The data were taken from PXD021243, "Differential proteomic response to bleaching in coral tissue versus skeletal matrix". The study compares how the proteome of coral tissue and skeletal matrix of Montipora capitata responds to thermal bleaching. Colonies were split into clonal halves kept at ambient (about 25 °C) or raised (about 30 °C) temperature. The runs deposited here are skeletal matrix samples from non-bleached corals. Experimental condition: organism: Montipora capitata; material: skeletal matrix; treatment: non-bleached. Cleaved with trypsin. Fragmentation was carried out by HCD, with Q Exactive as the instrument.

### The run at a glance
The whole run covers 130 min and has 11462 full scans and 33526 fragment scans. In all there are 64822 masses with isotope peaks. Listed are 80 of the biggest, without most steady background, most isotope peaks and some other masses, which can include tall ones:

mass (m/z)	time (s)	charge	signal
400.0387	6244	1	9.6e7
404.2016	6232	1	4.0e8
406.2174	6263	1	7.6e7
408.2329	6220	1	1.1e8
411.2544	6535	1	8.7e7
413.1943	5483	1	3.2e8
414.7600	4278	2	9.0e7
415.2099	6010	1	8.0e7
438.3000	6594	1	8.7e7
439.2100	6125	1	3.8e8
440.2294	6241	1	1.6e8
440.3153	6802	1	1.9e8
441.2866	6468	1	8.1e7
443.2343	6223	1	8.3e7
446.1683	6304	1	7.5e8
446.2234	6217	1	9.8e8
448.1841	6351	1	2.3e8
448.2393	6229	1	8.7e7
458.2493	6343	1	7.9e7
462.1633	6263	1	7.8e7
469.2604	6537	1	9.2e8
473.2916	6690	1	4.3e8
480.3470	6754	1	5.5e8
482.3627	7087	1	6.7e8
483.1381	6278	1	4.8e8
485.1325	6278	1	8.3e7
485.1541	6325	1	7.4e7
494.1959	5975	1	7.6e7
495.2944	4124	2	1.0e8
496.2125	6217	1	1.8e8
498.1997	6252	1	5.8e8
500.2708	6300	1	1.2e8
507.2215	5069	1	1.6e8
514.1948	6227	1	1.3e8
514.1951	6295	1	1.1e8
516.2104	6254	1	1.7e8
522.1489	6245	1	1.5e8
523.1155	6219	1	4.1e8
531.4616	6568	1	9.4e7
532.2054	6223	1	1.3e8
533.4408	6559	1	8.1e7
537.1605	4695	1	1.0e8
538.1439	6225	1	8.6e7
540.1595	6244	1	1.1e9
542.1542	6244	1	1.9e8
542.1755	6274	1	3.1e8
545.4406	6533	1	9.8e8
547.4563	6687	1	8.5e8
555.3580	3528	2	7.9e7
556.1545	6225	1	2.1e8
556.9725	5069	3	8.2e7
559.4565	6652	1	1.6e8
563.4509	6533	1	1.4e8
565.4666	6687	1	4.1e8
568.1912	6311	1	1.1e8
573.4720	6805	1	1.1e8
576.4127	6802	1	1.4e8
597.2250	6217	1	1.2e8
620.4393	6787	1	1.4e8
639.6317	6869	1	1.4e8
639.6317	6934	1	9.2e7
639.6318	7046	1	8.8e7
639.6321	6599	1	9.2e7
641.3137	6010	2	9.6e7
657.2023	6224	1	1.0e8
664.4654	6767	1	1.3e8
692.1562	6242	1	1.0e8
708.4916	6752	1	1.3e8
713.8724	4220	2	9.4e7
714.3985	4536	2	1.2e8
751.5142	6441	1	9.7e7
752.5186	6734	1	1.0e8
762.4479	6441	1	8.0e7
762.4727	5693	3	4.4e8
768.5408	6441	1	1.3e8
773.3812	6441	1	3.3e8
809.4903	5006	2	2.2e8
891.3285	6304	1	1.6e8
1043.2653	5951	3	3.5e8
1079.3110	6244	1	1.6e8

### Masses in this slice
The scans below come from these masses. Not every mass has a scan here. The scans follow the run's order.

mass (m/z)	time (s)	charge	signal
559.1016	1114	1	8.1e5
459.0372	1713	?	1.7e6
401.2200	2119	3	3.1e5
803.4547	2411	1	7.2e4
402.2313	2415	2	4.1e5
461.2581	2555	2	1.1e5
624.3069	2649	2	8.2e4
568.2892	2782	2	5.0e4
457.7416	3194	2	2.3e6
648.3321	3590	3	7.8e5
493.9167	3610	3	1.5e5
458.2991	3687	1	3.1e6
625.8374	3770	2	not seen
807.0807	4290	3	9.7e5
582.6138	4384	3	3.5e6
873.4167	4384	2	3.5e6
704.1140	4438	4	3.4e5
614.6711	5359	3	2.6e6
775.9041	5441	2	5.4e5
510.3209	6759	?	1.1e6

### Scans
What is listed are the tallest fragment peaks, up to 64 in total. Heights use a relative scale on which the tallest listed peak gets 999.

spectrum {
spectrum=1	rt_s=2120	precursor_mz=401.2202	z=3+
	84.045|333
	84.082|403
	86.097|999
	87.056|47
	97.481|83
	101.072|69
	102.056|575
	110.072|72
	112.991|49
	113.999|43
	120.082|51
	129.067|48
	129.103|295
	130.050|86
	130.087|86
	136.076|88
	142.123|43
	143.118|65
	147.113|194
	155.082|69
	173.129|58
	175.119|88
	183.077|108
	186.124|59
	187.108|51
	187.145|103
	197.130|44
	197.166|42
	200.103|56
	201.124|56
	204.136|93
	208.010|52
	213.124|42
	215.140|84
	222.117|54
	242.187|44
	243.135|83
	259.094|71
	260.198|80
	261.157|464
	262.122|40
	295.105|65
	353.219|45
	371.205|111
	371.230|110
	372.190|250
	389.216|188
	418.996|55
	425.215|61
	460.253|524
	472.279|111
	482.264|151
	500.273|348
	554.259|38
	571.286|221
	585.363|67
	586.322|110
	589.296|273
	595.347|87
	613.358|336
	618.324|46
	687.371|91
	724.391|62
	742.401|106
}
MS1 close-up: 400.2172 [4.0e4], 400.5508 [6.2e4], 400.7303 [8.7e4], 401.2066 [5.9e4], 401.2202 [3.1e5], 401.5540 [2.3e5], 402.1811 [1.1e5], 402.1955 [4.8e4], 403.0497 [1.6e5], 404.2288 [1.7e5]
Peak annotations: 147.113 -> y(1), 204.136 -> y(2), 261.157 -> y(3), 389.216 -> y(4), 460.253 -> y(5), 589.296 -> y(6), 242.187 -> b(2), 371.230 -> b(3), 500.273 -> b(4), 613.358 -> b(5), 742.401 -> b(6), 129.103 -> y(1)-H2O, 130.087 -> y(1)-NH3, 186.124 -> y(2)-H2O, 187.108 -> y(2)-NH3, 371.205 -> y(4)-H2O, 372.190 -> y(4)-NH3, 222.117 -> y(5)-NH3^2+, 571.286 -> y(6)-H2O, 353.219 -> b(3)-H2O, 482.264 -> b(4)-H2O, 595.347 -> b(5)-H2O, 724.391 -> b(6)-H2O, 472.279 -> a(4), 585.363 -> a(5), 200.103 -> int. AQ, 215.140 -> int. LE-CO, 243.135 -> int. LE, 259.094 -> int. EE, 84.045 -> imm E-H2O, 84.082 -> imm K-NH3, 86.097 -> imm L/I, 101.072 -> imm Q, 102.056 -> imm E
Call: KLEELEAQGGK, near certain

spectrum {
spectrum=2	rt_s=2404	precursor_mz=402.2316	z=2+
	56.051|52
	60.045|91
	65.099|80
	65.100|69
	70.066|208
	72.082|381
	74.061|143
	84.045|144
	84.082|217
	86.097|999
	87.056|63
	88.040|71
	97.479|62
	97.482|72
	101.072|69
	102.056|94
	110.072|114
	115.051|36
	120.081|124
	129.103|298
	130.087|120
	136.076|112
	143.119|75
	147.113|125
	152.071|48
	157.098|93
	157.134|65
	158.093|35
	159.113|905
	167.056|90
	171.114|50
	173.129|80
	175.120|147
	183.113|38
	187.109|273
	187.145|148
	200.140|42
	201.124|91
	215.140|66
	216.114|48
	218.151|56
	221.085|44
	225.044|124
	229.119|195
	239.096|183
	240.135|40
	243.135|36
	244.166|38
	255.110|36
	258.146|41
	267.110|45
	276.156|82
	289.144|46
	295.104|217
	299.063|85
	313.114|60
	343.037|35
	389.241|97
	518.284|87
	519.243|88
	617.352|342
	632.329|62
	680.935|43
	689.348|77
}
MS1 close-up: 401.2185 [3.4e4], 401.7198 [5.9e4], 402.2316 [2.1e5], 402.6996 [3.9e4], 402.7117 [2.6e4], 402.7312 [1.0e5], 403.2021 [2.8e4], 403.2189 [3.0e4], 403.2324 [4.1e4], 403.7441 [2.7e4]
Peak annotations: 147.113 -> y(1), 276.156 -> y(2), 389.241 -> y(3), 518.284 -> y(4), 617.352 -> y(5), 187.109 -> b(2), 129.103 -> y(1)-H2O, 130.087 -> y(1)-NH3, 258.146 -> y(2)-H2O, 60.045 -> a(1), 159.113 -> a(2), 201.124 -> int. VE-CO, 215.140 -> int. EI-CO, 229.119 -> int. VE, 243.135 -> int. EI, 72.082 -> imm V, 84.045 -> imm E-H2O, 84.082 -> imm K-NH3, 86.097 -> imm L/I, 102.056 -> imm E
Call: SVVEIEK, near certain

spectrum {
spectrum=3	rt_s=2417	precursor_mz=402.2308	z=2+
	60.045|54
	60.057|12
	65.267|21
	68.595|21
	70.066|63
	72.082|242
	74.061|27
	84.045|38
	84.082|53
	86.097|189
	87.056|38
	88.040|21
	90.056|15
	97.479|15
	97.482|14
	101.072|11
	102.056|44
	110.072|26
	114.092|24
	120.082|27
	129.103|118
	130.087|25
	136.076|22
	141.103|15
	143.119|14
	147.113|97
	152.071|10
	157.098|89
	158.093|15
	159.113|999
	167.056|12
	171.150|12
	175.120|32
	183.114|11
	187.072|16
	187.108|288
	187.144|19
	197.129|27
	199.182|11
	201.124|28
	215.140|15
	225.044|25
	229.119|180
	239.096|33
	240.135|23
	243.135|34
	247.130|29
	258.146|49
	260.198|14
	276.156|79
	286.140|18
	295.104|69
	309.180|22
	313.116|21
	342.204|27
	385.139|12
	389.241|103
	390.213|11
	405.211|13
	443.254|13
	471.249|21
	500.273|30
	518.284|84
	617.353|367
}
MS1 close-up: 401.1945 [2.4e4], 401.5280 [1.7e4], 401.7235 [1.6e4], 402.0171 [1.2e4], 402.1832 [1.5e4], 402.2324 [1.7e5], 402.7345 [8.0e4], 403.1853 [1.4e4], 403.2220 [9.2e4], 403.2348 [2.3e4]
Same precursor as scan 2 and at about the same time. Recurring here: that scan's b(2), y(1), y(2), y(3), y(4) and y(5).
Peak annotations: 147.113 -> y(1), 276.156 -> y(2), 389.241 -> y(3), 518.284 -> y(4), 617.353 -> y(5), 309.180 -> y(5)^2+, 187.108 -> b(2), 129.103 -> y(1)-H2O, 130.087 -> y(1)-NH3, 258.146 -> y(2)-H2O, 500.273 -> y(4)-H2O, 60.045 -> a(1), 159.113 -> a(2), 201.124 -> int. VE-CO, 215.140 -> int. EI-CO, 229.119 -> int. VE, 243.135 -> int. EI, 342.204 -> int. VEI, 471.249 -> int. VEIE, 72.082 -> imm V, 84.045 -> imm E-H2O, 84.082 -> imm K-NH3, 86.097 -> imm L/I, 102.056 -> imm E
Call: SVVEIEK, near certain

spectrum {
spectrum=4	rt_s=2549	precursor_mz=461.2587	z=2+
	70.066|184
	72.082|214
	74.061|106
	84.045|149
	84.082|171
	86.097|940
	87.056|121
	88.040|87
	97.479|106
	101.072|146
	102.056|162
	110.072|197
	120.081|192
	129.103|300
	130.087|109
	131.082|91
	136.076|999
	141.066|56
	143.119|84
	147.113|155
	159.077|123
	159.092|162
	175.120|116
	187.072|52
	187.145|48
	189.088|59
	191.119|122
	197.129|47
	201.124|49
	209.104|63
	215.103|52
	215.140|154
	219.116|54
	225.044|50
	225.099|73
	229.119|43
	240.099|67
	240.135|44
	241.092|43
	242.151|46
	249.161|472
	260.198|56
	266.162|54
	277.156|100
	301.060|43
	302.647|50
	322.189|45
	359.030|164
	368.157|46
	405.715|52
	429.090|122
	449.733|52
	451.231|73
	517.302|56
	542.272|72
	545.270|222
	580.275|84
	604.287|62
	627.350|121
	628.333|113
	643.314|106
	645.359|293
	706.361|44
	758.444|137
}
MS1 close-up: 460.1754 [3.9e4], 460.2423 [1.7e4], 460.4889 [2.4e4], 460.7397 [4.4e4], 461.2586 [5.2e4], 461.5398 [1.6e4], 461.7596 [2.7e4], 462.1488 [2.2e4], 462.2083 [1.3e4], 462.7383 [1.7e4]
Peak annotations: 147.113 -> y(1), 517.302 -> y(5), 645.359 -> y(6), 758.444 -> y(7), 277.156 -> b(2), 129.103 -> y(1)-H2O, 130.087 -> y(1)-NH3, 627.350 -> y(6)-H2O, 628.333 -> y(6)-NH3, 249.161 -> a(2), 242.151 -> int. LQ, 72.082 -> imm V, 84.045 -> imm E-H2O, 84.082 -> imm K-NH3, 86.097 -> imm L/I, 101.072 -> imm Q, 102.056 -> imm E, 136.076 -> imm Y
Call: YLQAEAVK, long shot; else YIEQQIK, long shot; else YLQQELK, long shot; else YIQELQK, long shot

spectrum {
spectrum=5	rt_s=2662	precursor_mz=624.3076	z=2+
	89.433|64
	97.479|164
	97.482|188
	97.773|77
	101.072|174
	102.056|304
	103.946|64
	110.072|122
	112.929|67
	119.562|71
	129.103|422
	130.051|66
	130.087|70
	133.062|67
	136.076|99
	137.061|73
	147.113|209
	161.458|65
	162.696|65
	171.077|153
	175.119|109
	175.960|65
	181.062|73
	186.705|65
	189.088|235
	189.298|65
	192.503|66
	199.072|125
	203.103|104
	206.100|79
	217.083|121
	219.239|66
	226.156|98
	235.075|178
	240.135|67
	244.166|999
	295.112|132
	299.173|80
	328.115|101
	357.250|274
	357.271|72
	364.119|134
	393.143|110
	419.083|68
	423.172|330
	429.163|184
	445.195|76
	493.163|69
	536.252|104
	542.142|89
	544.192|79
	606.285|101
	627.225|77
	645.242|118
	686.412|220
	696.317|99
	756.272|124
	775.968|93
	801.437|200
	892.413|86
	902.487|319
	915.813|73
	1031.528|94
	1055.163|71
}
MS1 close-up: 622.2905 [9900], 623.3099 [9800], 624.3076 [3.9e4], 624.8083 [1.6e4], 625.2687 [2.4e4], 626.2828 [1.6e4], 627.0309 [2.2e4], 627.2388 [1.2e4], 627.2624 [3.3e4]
Peak annotations: 147.113 -> y(1), 244.166 -> y(2), 357.250 -> y(3), 686.412 -> y(6), 801.437 -> y(7), 902.487 -> y(8), 1031.528 -> y(9), 217.083 -> b(2), 129.103 -> y(1)-H2O, 130.087 -> y(1)-NH3, 226.156 -> y(2)-H2O, 199.072 -> b(2)-H2O, 328.115 -> b(3)-H2O, 429.163 -> b(4)-H2O, 544.192 -> b(5)-H2O, 645.242 -> b(6)-H2O, 102.056 -> a(1), 189.088 -> a(2), 445.195 -> int. DTEV
Call: ESETDTEVIPK, near certain

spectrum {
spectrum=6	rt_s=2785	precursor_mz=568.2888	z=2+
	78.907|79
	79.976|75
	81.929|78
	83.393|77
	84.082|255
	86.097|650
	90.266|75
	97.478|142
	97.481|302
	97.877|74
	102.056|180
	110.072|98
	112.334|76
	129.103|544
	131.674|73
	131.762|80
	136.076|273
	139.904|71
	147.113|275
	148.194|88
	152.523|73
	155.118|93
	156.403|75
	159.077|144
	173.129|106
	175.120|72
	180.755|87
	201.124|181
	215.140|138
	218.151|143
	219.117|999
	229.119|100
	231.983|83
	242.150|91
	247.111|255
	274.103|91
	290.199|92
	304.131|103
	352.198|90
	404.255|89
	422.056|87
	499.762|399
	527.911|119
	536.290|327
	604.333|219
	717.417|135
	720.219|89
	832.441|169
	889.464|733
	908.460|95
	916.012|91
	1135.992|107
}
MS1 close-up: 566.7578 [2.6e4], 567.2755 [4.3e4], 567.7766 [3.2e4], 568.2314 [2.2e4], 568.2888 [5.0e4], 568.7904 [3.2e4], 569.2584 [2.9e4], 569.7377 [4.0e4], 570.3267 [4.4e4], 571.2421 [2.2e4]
Peak annotations: none
Call: no peptide assigned

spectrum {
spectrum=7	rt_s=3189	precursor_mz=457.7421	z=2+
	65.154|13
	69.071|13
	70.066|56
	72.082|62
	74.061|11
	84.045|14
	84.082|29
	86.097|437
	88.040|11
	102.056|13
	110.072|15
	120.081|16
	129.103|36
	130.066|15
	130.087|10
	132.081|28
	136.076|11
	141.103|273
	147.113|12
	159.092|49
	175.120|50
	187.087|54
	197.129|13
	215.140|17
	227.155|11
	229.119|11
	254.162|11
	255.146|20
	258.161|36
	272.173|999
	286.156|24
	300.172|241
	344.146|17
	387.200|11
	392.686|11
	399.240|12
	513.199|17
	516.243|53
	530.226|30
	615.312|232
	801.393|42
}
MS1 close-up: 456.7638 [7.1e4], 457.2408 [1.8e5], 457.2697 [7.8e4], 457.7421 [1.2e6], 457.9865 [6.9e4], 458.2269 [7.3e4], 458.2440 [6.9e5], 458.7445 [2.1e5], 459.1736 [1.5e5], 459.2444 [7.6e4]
Peak annotations: 175.120 -> y(1), 272.173 -> y(2), 387.200 -> y(3), 615.312 -> y(5), 801.393 -> y(6), 300.172 -> b(2), 254.162 -> y(2)-H2O, 255.146 -> y(2)-NH3, 392.686 -> y(6)-NH3^2+, 229.119 -> int. DL, 344.146 -> int. DLD, 530.226 -> int. WDLD, 70.066 -> imm P, 86.097 -> imm L/I, 88.040 -> imm D, 159.092 -> imm W
Call: IWDLDPR, very likely

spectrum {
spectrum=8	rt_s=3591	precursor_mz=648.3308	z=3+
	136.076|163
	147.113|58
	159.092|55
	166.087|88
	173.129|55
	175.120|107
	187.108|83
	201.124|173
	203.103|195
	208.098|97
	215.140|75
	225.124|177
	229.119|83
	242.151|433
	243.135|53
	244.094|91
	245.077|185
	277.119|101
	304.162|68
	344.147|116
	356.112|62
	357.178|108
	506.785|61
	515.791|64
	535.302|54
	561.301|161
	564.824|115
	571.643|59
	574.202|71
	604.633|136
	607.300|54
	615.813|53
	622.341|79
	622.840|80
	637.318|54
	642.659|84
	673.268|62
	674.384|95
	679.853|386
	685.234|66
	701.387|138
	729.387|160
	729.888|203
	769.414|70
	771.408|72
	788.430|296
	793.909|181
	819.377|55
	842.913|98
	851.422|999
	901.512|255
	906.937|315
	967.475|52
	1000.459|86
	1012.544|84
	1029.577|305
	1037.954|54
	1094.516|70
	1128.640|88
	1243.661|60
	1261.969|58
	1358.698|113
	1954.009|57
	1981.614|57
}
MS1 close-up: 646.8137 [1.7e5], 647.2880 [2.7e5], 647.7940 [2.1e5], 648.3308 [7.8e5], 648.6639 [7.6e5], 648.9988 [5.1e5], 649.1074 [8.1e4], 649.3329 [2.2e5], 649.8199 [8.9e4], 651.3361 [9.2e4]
Peak annotations: 175.120 -> y(1), 304.162 -> y(2), 561.301 -> y(4), 674.384 -> y(5), 788.430 -> y(6), 901.512 -> y(7), 1029.577 -> y(8), 1128.640 -> y(9), 564.824 -> y(9)^2+, 1243.661 -> y(10), 622.341 -> y(10)^2+, 1358.698 -> y(11), 679.853 -> y(11)^2+, 729.387 -> y(12)^2+, 793.909 -> y(13)^2+, 851.422 -> y(14)^2+, 242.151 -> b(2), 357.178 -> b(3), 771.408 -> y(6)-NH3, 1012.544 -> y(8)-NH3, 842.913 -> y(14)-NH3^2+, 906.937 -> y(15)-NH3^2+, 225.124 -> b(2)-NH3, 642.659 -> parent-NH3^3+, 201.124 -> int. EV-CO, 215.140 -> int. LE-CO, 229.119 -> int. EV, 243.135 -> int. LE, 244.094 -> int. QD, 245.077 -> int. DE, 344.147 -> int. DEV, 622.840 -> y(10)^2+ isotope, 729.888 -> y(12)^2+ isotope
Call: LQDEVDDVQLNLEKER, near certain

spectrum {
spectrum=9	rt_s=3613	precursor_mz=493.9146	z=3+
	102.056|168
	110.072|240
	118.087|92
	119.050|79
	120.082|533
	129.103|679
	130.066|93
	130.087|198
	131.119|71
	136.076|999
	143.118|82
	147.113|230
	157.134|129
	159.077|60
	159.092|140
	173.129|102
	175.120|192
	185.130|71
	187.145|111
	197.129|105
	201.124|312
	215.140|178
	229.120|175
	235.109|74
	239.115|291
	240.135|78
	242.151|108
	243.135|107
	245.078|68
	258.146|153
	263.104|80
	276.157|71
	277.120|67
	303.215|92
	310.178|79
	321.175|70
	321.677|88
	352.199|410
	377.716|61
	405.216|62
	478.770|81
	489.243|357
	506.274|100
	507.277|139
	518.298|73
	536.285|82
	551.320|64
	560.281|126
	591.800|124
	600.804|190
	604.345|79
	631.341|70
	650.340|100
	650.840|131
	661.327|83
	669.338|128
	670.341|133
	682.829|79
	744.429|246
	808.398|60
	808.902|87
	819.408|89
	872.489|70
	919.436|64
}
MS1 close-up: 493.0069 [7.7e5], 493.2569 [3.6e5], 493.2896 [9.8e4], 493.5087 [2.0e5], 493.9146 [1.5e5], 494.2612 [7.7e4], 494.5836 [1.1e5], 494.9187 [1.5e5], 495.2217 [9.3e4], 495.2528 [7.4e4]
Peak annotations: 175.120 -> y(1), 489.243 -> y(4), 560.281 -> y(5), 661.327 -> y(6), 405.216 -> b(3), 518.298 -> b(4), 819.408 -> b(6), 102.056 -> imm E, 120.082 -> imm F, 159.092 -> imm W
Call: KFEIWDTAGQER, very likely

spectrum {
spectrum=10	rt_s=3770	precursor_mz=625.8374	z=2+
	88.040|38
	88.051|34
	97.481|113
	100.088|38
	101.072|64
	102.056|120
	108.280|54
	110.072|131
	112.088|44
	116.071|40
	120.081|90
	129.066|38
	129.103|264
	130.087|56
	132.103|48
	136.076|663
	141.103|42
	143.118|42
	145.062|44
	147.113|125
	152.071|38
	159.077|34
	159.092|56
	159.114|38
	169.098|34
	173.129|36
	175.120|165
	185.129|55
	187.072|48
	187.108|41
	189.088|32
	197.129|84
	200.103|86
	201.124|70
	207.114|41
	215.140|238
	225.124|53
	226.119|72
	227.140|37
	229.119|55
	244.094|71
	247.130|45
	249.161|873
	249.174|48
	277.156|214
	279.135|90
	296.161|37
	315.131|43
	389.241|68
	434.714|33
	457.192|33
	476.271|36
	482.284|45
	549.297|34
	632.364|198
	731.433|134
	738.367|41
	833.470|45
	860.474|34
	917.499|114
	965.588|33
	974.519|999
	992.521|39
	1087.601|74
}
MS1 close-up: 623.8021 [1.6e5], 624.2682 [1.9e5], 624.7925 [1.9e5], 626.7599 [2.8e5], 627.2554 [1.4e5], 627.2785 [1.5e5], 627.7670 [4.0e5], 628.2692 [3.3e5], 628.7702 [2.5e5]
Peak annotations: 147.113 -> y(1), 389.241 -> y(3), 632.364 -> y(6), 731.433 -> y(7), 860.474 -> y(8), 917.499 -> y(9), 974.519 -> y(10), 1087.601 -> y(11), 277.156 -> b(2), 129.103 -> y(1)-H2O, 130.087 -> y(1)-NH3, 249.161 -> a(2), 145.062 -> int. GS, 159.077 -> int. GE-CO, 159.114 -> int. SV-CO, 169.098 -> int. SV-H2O, 187.072 -> int. GE, 187.108 -> int. SV, 201.124 -> int. EV-CO, 229.119 -> int. EV, 244.094 -> int. GGE, 102.056 -> imm E, 136.076 -> imm Y
Call: YLGGEVGSVLEK, near certain

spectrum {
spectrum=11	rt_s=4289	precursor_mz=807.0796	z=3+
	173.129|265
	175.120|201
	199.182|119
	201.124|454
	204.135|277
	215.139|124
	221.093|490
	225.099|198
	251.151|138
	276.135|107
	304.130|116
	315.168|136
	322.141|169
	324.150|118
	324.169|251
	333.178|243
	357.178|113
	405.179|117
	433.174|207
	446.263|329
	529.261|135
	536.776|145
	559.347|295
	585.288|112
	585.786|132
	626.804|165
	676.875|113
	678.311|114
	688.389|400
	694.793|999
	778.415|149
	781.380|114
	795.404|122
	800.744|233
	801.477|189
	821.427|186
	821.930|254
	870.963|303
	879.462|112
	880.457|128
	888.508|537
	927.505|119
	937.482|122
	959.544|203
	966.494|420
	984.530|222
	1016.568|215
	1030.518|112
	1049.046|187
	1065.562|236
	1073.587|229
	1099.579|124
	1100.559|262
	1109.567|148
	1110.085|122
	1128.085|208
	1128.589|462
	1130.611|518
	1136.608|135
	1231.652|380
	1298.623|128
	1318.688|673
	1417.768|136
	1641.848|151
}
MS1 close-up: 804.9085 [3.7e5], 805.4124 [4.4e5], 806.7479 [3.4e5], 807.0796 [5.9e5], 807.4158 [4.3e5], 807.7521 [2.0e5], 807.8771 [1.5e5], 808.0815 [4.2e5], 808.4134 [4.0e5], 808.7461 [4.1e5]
Peak annotations: 204.135 -> y(2), 333.178 -> y(3), 446.263 -> y(4), 559.347 -> y(5), 688.389 -> y(6), 801.477 -> y(7), 888.508 -> y(8), 959.544 -> y(9), 1016.568 -> y(10), 1073.587 -> y(11), 1130.611 -> y(12), 1231.652 -> y(13), 1318.688 -> y(14), 1417.768 -> y(15), 1641.848 -> y(17), 821.427 -> y(17)^2+, 870.963 -> y(18)^2+, 927.505 -> y(19)^2+, 221.093 -> b(2), 322.141 -> b(3), 315.168 -> y(3)-H2O, 304.130 -> b(3)-H2O, 433.174 -> b(4)-H2O, 173.129 -> int. SL-CO, 201.124 -> int. SL, 225.099 -> int. SH, 324.169 -> int. VSH, 821.930 -> y(17)^2+ isotope
Call: YGTEDLVSHVSTGGGASLELLEGK, very likely

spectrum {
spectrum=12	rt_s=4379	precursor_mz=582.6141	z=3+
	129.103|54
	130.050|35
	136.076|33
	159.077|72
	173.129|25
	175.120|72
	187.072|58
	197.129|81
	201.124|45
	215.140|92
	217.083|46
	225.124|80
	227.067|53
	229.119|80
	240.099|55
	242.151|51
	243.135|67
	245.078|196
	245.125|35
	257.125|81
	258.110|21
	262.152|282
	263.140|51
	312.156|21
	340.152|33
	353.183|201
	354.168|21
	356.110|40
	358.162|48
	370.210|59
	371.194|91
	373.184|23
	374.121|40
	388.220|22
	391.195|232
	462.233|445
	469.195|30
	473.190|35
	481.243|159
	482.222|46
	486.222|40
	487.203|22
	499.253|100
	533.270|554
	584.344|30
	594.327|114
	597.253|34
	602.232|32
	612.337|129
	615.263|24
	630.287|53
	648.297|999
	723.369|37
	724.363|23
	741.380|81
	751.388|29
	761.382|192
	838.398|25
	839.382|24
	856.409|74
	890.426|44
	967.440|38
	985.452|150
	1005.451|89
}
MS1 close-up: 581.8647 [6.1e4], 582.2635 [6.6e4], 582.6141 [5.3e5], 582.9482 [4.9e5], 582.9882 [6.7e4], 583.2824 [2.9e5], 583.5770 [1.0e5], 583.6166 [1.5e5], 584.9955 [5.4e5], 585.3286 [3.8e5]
Peak annotations: 175.120 -> y(1), 262.152 -> y(2), 391.195 -> y(3), 462.233 -> y(4), 533.270 -> y(5), 648.297 -> y(6), 761.382 -> y(7), 890.426 -> y(8), 1005.451 -> y(9), 243.135 -> b(2), 371.194 -> b(3), 499.253 -> b(4), 612.337 -> b(5), 741.380 -> b(6), 856.409 -> b(7), 985.452 -> b(8), 245.125 -> y(2)-NH3, 373.184 -> y(3)-H2O, 630.287 -> y(6)-H2O, 225.124 -> b(2)-H2O, 353.183 -> b(3)-H2O, 354.168 -> b(3)-NH3, 481.243 -> b(4)-H2O, 482.222 -> b(4)-NH3, 594.327 -> b(5)-H2O, 723.369 -> b(6)-H2O, 838.398 -> b(7)-H2O, 839.382 -> b(7)-NH3, 967.440 -> b(8)-H2O, 215.140 -> a(2), 584.344 -> a(5), 159.077 -> int. DA-CO, 187.072 -> int. DA, 201.124 -> int. LD-CO, 217.083 -> int. ES, 227.067 -> int. ED-H2O, 229.119 -> int. LD, 242.151 -> int. LQ, 245.078 -> int. ED, 257.125 -> int. QQ, 258.110 -> int. DAA, 340.152 -> int. IED-H2O, 356.110 -> int. EDE-H2O, 358.162 -> int. IED, 370.210 -> int. LQQ, 374.121 -> int. EDE, 473.190 -> int. DELD, 486.222 -> int. QIED, 487.203 -> int. IEDE
Call: ELQQIEDELDAAESR, near certain

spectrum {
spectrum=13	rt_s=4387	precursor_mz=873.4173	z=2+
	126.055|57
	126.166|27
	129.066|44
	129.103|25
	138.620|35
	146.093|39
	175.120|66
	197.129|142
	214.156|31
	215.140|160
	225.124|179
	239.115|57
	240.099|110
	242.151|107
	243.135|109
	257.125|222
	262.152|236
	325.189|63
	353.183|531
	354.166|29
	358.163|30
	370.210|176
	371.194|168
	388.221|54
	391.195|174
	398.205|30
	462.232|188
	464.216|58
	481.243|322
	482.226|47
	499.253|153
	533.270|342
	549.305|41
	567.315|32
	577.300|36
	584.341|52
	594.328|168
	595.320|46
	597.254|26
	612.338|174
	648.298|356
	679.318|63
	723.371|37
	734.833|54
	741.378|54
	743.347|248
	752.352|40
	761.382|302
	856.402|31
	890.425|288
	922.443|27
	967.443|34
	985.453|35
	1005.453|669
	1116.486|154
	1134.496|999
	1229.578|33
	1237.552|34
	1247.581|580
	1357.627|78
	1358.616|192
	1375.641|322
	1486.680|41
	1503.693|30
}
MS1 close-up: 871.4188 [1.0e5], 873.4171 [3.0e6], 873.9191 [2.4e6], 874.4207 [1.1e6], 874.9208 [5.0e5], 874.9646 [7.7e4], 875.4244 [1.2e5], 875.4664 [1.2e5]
Same neutral mass as scan 12, at another charge and at about the same time. Shared peaks include scan 12's y(2), y(3), y(4), y(5), y(6), y(7), y(8) and y(9).
Peak annotations: 175.120 -> y(1), 262.152 -> y(2), 391.195 -> y(3), 462.232 -> y(4), 533.270 -> y(5), 648.298 -> y(6), 761.382 -> y(7), 890.425 -> y(8), 1005.453 -> y(9), 1134.496 -> y(10), 1247.581 -> y(11), 1375.641 -> y(12), 1503.693 -> y(13), 752.352 -> y(13)^2+, 243.135 -> b(2), 371.194 -> b(3), 499.253 -> b(4), 612.338 -> b(5), 741.378 -> b(6), 856.402 -> b(7), 985.453 -> b(8), 1116.486 -> y(10)-H2O, 1229.578 -> y(11)-H2O, 1357.627 -> y(12)-H2O, 1358.616 -> y(12)-NH3, 679.318 -> y(12)-H2O^2+, 1486.680 -> y(13)-NH3, 743.347 -> y(13)-H2O^2+, 225.124 -> b(2)-H2O, 353.183 -> b(3)-H2O, 354.166 -> b(3)-NH3, 481.243 -> b(4)-H2O, 482.226 -> b(4)-NH3, 594.328 -> b(5)-H2O, 723.371 -> b(6)-H2O, 967.443 -> b(8)-H2O, 215.140 -> a(2), 584.341 -> a(5), 214.156 -> int. LQ-CO, 242.151 -> int. LQ, 257.125 -> int. QQ, 358.163 -> int. IED, 370.210 -> int. LQQ
Call: ELQQIEDELDAAESR, near certain

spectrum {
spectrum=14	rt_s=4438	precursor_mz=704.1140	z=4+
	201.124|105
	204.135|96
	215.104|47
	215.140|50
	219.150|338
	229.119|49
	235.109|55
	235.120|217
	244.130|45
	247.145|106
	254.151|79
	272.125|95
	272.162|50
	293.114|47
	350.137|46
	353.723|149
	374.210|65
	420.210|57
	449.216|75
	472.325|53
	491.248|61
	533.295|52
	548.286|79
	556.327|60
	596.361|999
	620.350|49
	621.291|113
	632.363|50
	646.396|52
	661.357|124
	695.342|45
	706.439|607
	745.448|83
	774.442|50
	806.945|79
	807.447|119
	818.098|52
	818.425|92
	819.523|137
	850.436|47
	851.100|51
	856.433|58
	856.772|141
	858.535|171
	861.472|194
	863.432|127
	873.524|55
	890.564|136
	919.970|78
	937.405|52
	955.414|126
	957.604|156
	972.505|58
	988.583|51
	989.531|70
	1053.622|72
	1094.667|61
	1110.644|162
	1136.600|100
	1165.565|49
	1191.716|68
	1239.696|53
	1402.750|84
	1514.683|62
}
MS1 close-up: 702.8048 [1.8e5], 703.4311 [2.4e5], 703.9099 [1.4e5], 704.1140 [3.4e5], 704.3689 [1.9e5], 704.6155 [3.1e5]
Peak annotations: 472.325 -> y(4), 706.439 -> y(6), 353.723 -> y(6)^2+, 819.523 -> y(7), 890.564 -> y(8), 1053.622 -> y(9), 1110.644 -> y(10), 1239.696 -> y(11), 620.350 -> y(11)^2+, 1402.750 -> y(12), 806.945 -> y(14)^2+, 818.098 -> y(23)^3+, 856.433 -> y(24)^3+, 247.145 -> b(2), 873.524 -> y(8)-NH3, 219.150 -> a(2), 244.130 -> int. GVS, 272.125 -> int. DGV, 350.137 -> int. FDS, 374.210 -> int. PIY, 807.447 -> y(14)^2+ isotope, 818.425 -> y(23)^3+ isotope, 856.772 -> y(24)^3+ isotope
Call: VFDSGDGVSHTVPIYEGYALPHAILR, very likely

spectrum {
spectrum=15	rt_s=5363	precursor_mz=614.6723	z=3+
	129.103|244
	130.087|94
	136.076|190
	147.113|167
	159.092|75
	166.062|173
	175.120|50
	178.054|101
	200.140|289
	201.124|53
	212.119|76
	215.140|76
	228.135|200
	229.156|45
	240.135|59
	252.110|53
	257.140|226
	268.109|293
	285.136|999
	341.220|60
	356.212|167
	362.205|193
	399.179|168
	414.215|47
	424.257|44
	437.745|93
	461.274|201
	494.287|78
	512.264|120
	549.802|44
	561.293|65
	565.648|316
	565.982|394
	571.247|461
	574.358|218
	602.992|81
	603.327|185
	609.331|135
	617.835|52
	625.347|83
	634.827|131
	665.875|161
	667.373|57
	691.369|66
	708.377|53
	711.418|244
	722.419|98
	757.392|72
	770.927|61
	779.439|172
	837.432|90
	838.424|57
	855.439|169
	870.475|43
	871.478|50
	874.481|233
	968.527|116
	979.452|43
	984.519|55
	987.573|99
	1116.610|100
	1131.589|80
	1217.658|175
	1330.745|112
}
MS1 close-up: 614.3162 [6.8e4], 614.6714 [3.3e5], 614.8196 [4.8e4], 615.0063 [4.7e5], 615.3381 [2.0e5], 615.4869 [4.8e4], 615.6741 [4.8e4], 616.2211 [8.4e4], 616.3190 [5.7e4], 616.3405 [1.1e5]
Peak annotations: 147.113 -> y(1), 625.347 -> y(5), 874.481 -> b(8), 1116.610 -> b(11), 1217.658 -> b(12), 609.331 -> b(12)^2+, 1330.745 -> b(13), 665.875 -> b(13)^2+, 130.087 -> y(1)-NH3, 757.392 -> b(7)-H2O, 549.802 -> b(11)-H2O^2+, 129.103 -> a(2), 136.076 -> imm Y
Call: VGVDQYLVKGGTITTYK, long shot

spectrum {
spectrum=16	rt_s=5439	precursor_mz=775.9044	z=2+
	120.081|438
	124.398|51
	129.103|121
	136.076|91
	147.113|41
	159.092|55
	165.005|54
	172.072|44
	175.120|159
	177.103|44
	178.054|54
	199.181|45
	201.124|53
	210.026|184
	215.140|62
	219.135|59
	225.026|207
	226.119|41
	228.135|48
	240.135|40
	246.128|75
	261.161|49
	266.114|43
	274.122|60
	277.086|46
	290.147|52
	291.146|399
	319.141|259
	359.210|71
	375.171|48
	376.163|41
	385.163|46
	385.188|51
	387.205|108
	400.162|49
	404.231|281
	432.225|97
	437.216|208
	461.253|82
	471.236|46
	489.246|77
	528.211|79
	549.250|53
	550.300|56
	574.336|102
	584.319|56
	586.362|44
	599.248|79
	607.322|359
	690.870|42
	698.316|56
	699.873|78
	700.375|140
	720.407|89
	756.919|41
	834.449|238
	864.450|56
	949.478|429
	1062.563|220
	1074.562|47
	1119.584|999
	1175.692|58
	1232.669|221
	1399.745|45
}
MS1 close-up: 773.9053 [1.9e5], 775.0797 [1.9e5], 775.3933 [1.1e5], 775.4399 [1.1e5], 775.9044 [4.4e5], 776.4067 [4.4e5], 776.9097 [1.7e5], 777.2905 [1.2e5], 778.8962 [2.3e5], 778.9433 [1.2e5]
Peak annotations: 175.120 -> y(1), 290.147 -> y(2), 437.216 -> y(3), 550.300 -> y(4), 607.322 -> y(5), 720.407 -> y(6), 834.449 -> y(7), 949.478 -> y(8), 1062.563 -> y(9), 1119.584 -> y(10), 1232.669 -> y(11), 172.072 -> b(3), 319.141 -> b(4), 432.225 -> b(5), 489.246 -> b(6), 471.236 -> b(6)-H2O, 584.319 -> b(7)-H2O, 291.146 -> a(4), 404.231 -> a(5), 461.253 -> a(6), 228.135 -> int. NI, 261.161 -> int. FL, 120.081 -> imm F
Call: GGGFLGLDNIGIFDR, toss-up; else GGGFLGLDNIGLFDR, toss-up

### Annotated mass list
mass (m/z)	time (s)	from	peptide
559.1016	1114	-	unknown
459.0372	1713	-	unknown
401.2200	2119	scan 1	KLEELEAQGGK
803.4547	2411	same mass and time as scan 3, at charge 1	SVVEIEK
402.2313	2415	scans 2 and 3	SVVEIEK
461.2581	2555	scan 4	YLQAEAVK (only a guess)
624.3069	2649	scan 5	ESETDTEVIPK
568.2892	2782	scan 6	unknown
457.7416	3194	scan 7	IWDLDPR
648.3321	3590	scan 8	LQDEVDDVQLNLEKER
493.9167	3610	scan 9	KFEIWDTAGQER
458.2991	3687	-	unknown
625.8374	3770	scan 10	YLGGEVGSVLEK
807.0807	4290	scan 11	YGTEDLVSHVSTGGGASLELLEGK
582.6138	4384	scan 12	ELQQIEDELDAAESR
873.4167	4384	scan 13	ELQQIEDELDAAESR
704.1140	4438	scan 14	VFDSGDGVSHTVPIYEGYALPHAILR
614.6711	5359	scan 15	VGVDQYLVKGGTITTYK (only a guess)
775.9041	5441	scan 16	GGGFLGLDNIGIFDR (I or L uncertain)
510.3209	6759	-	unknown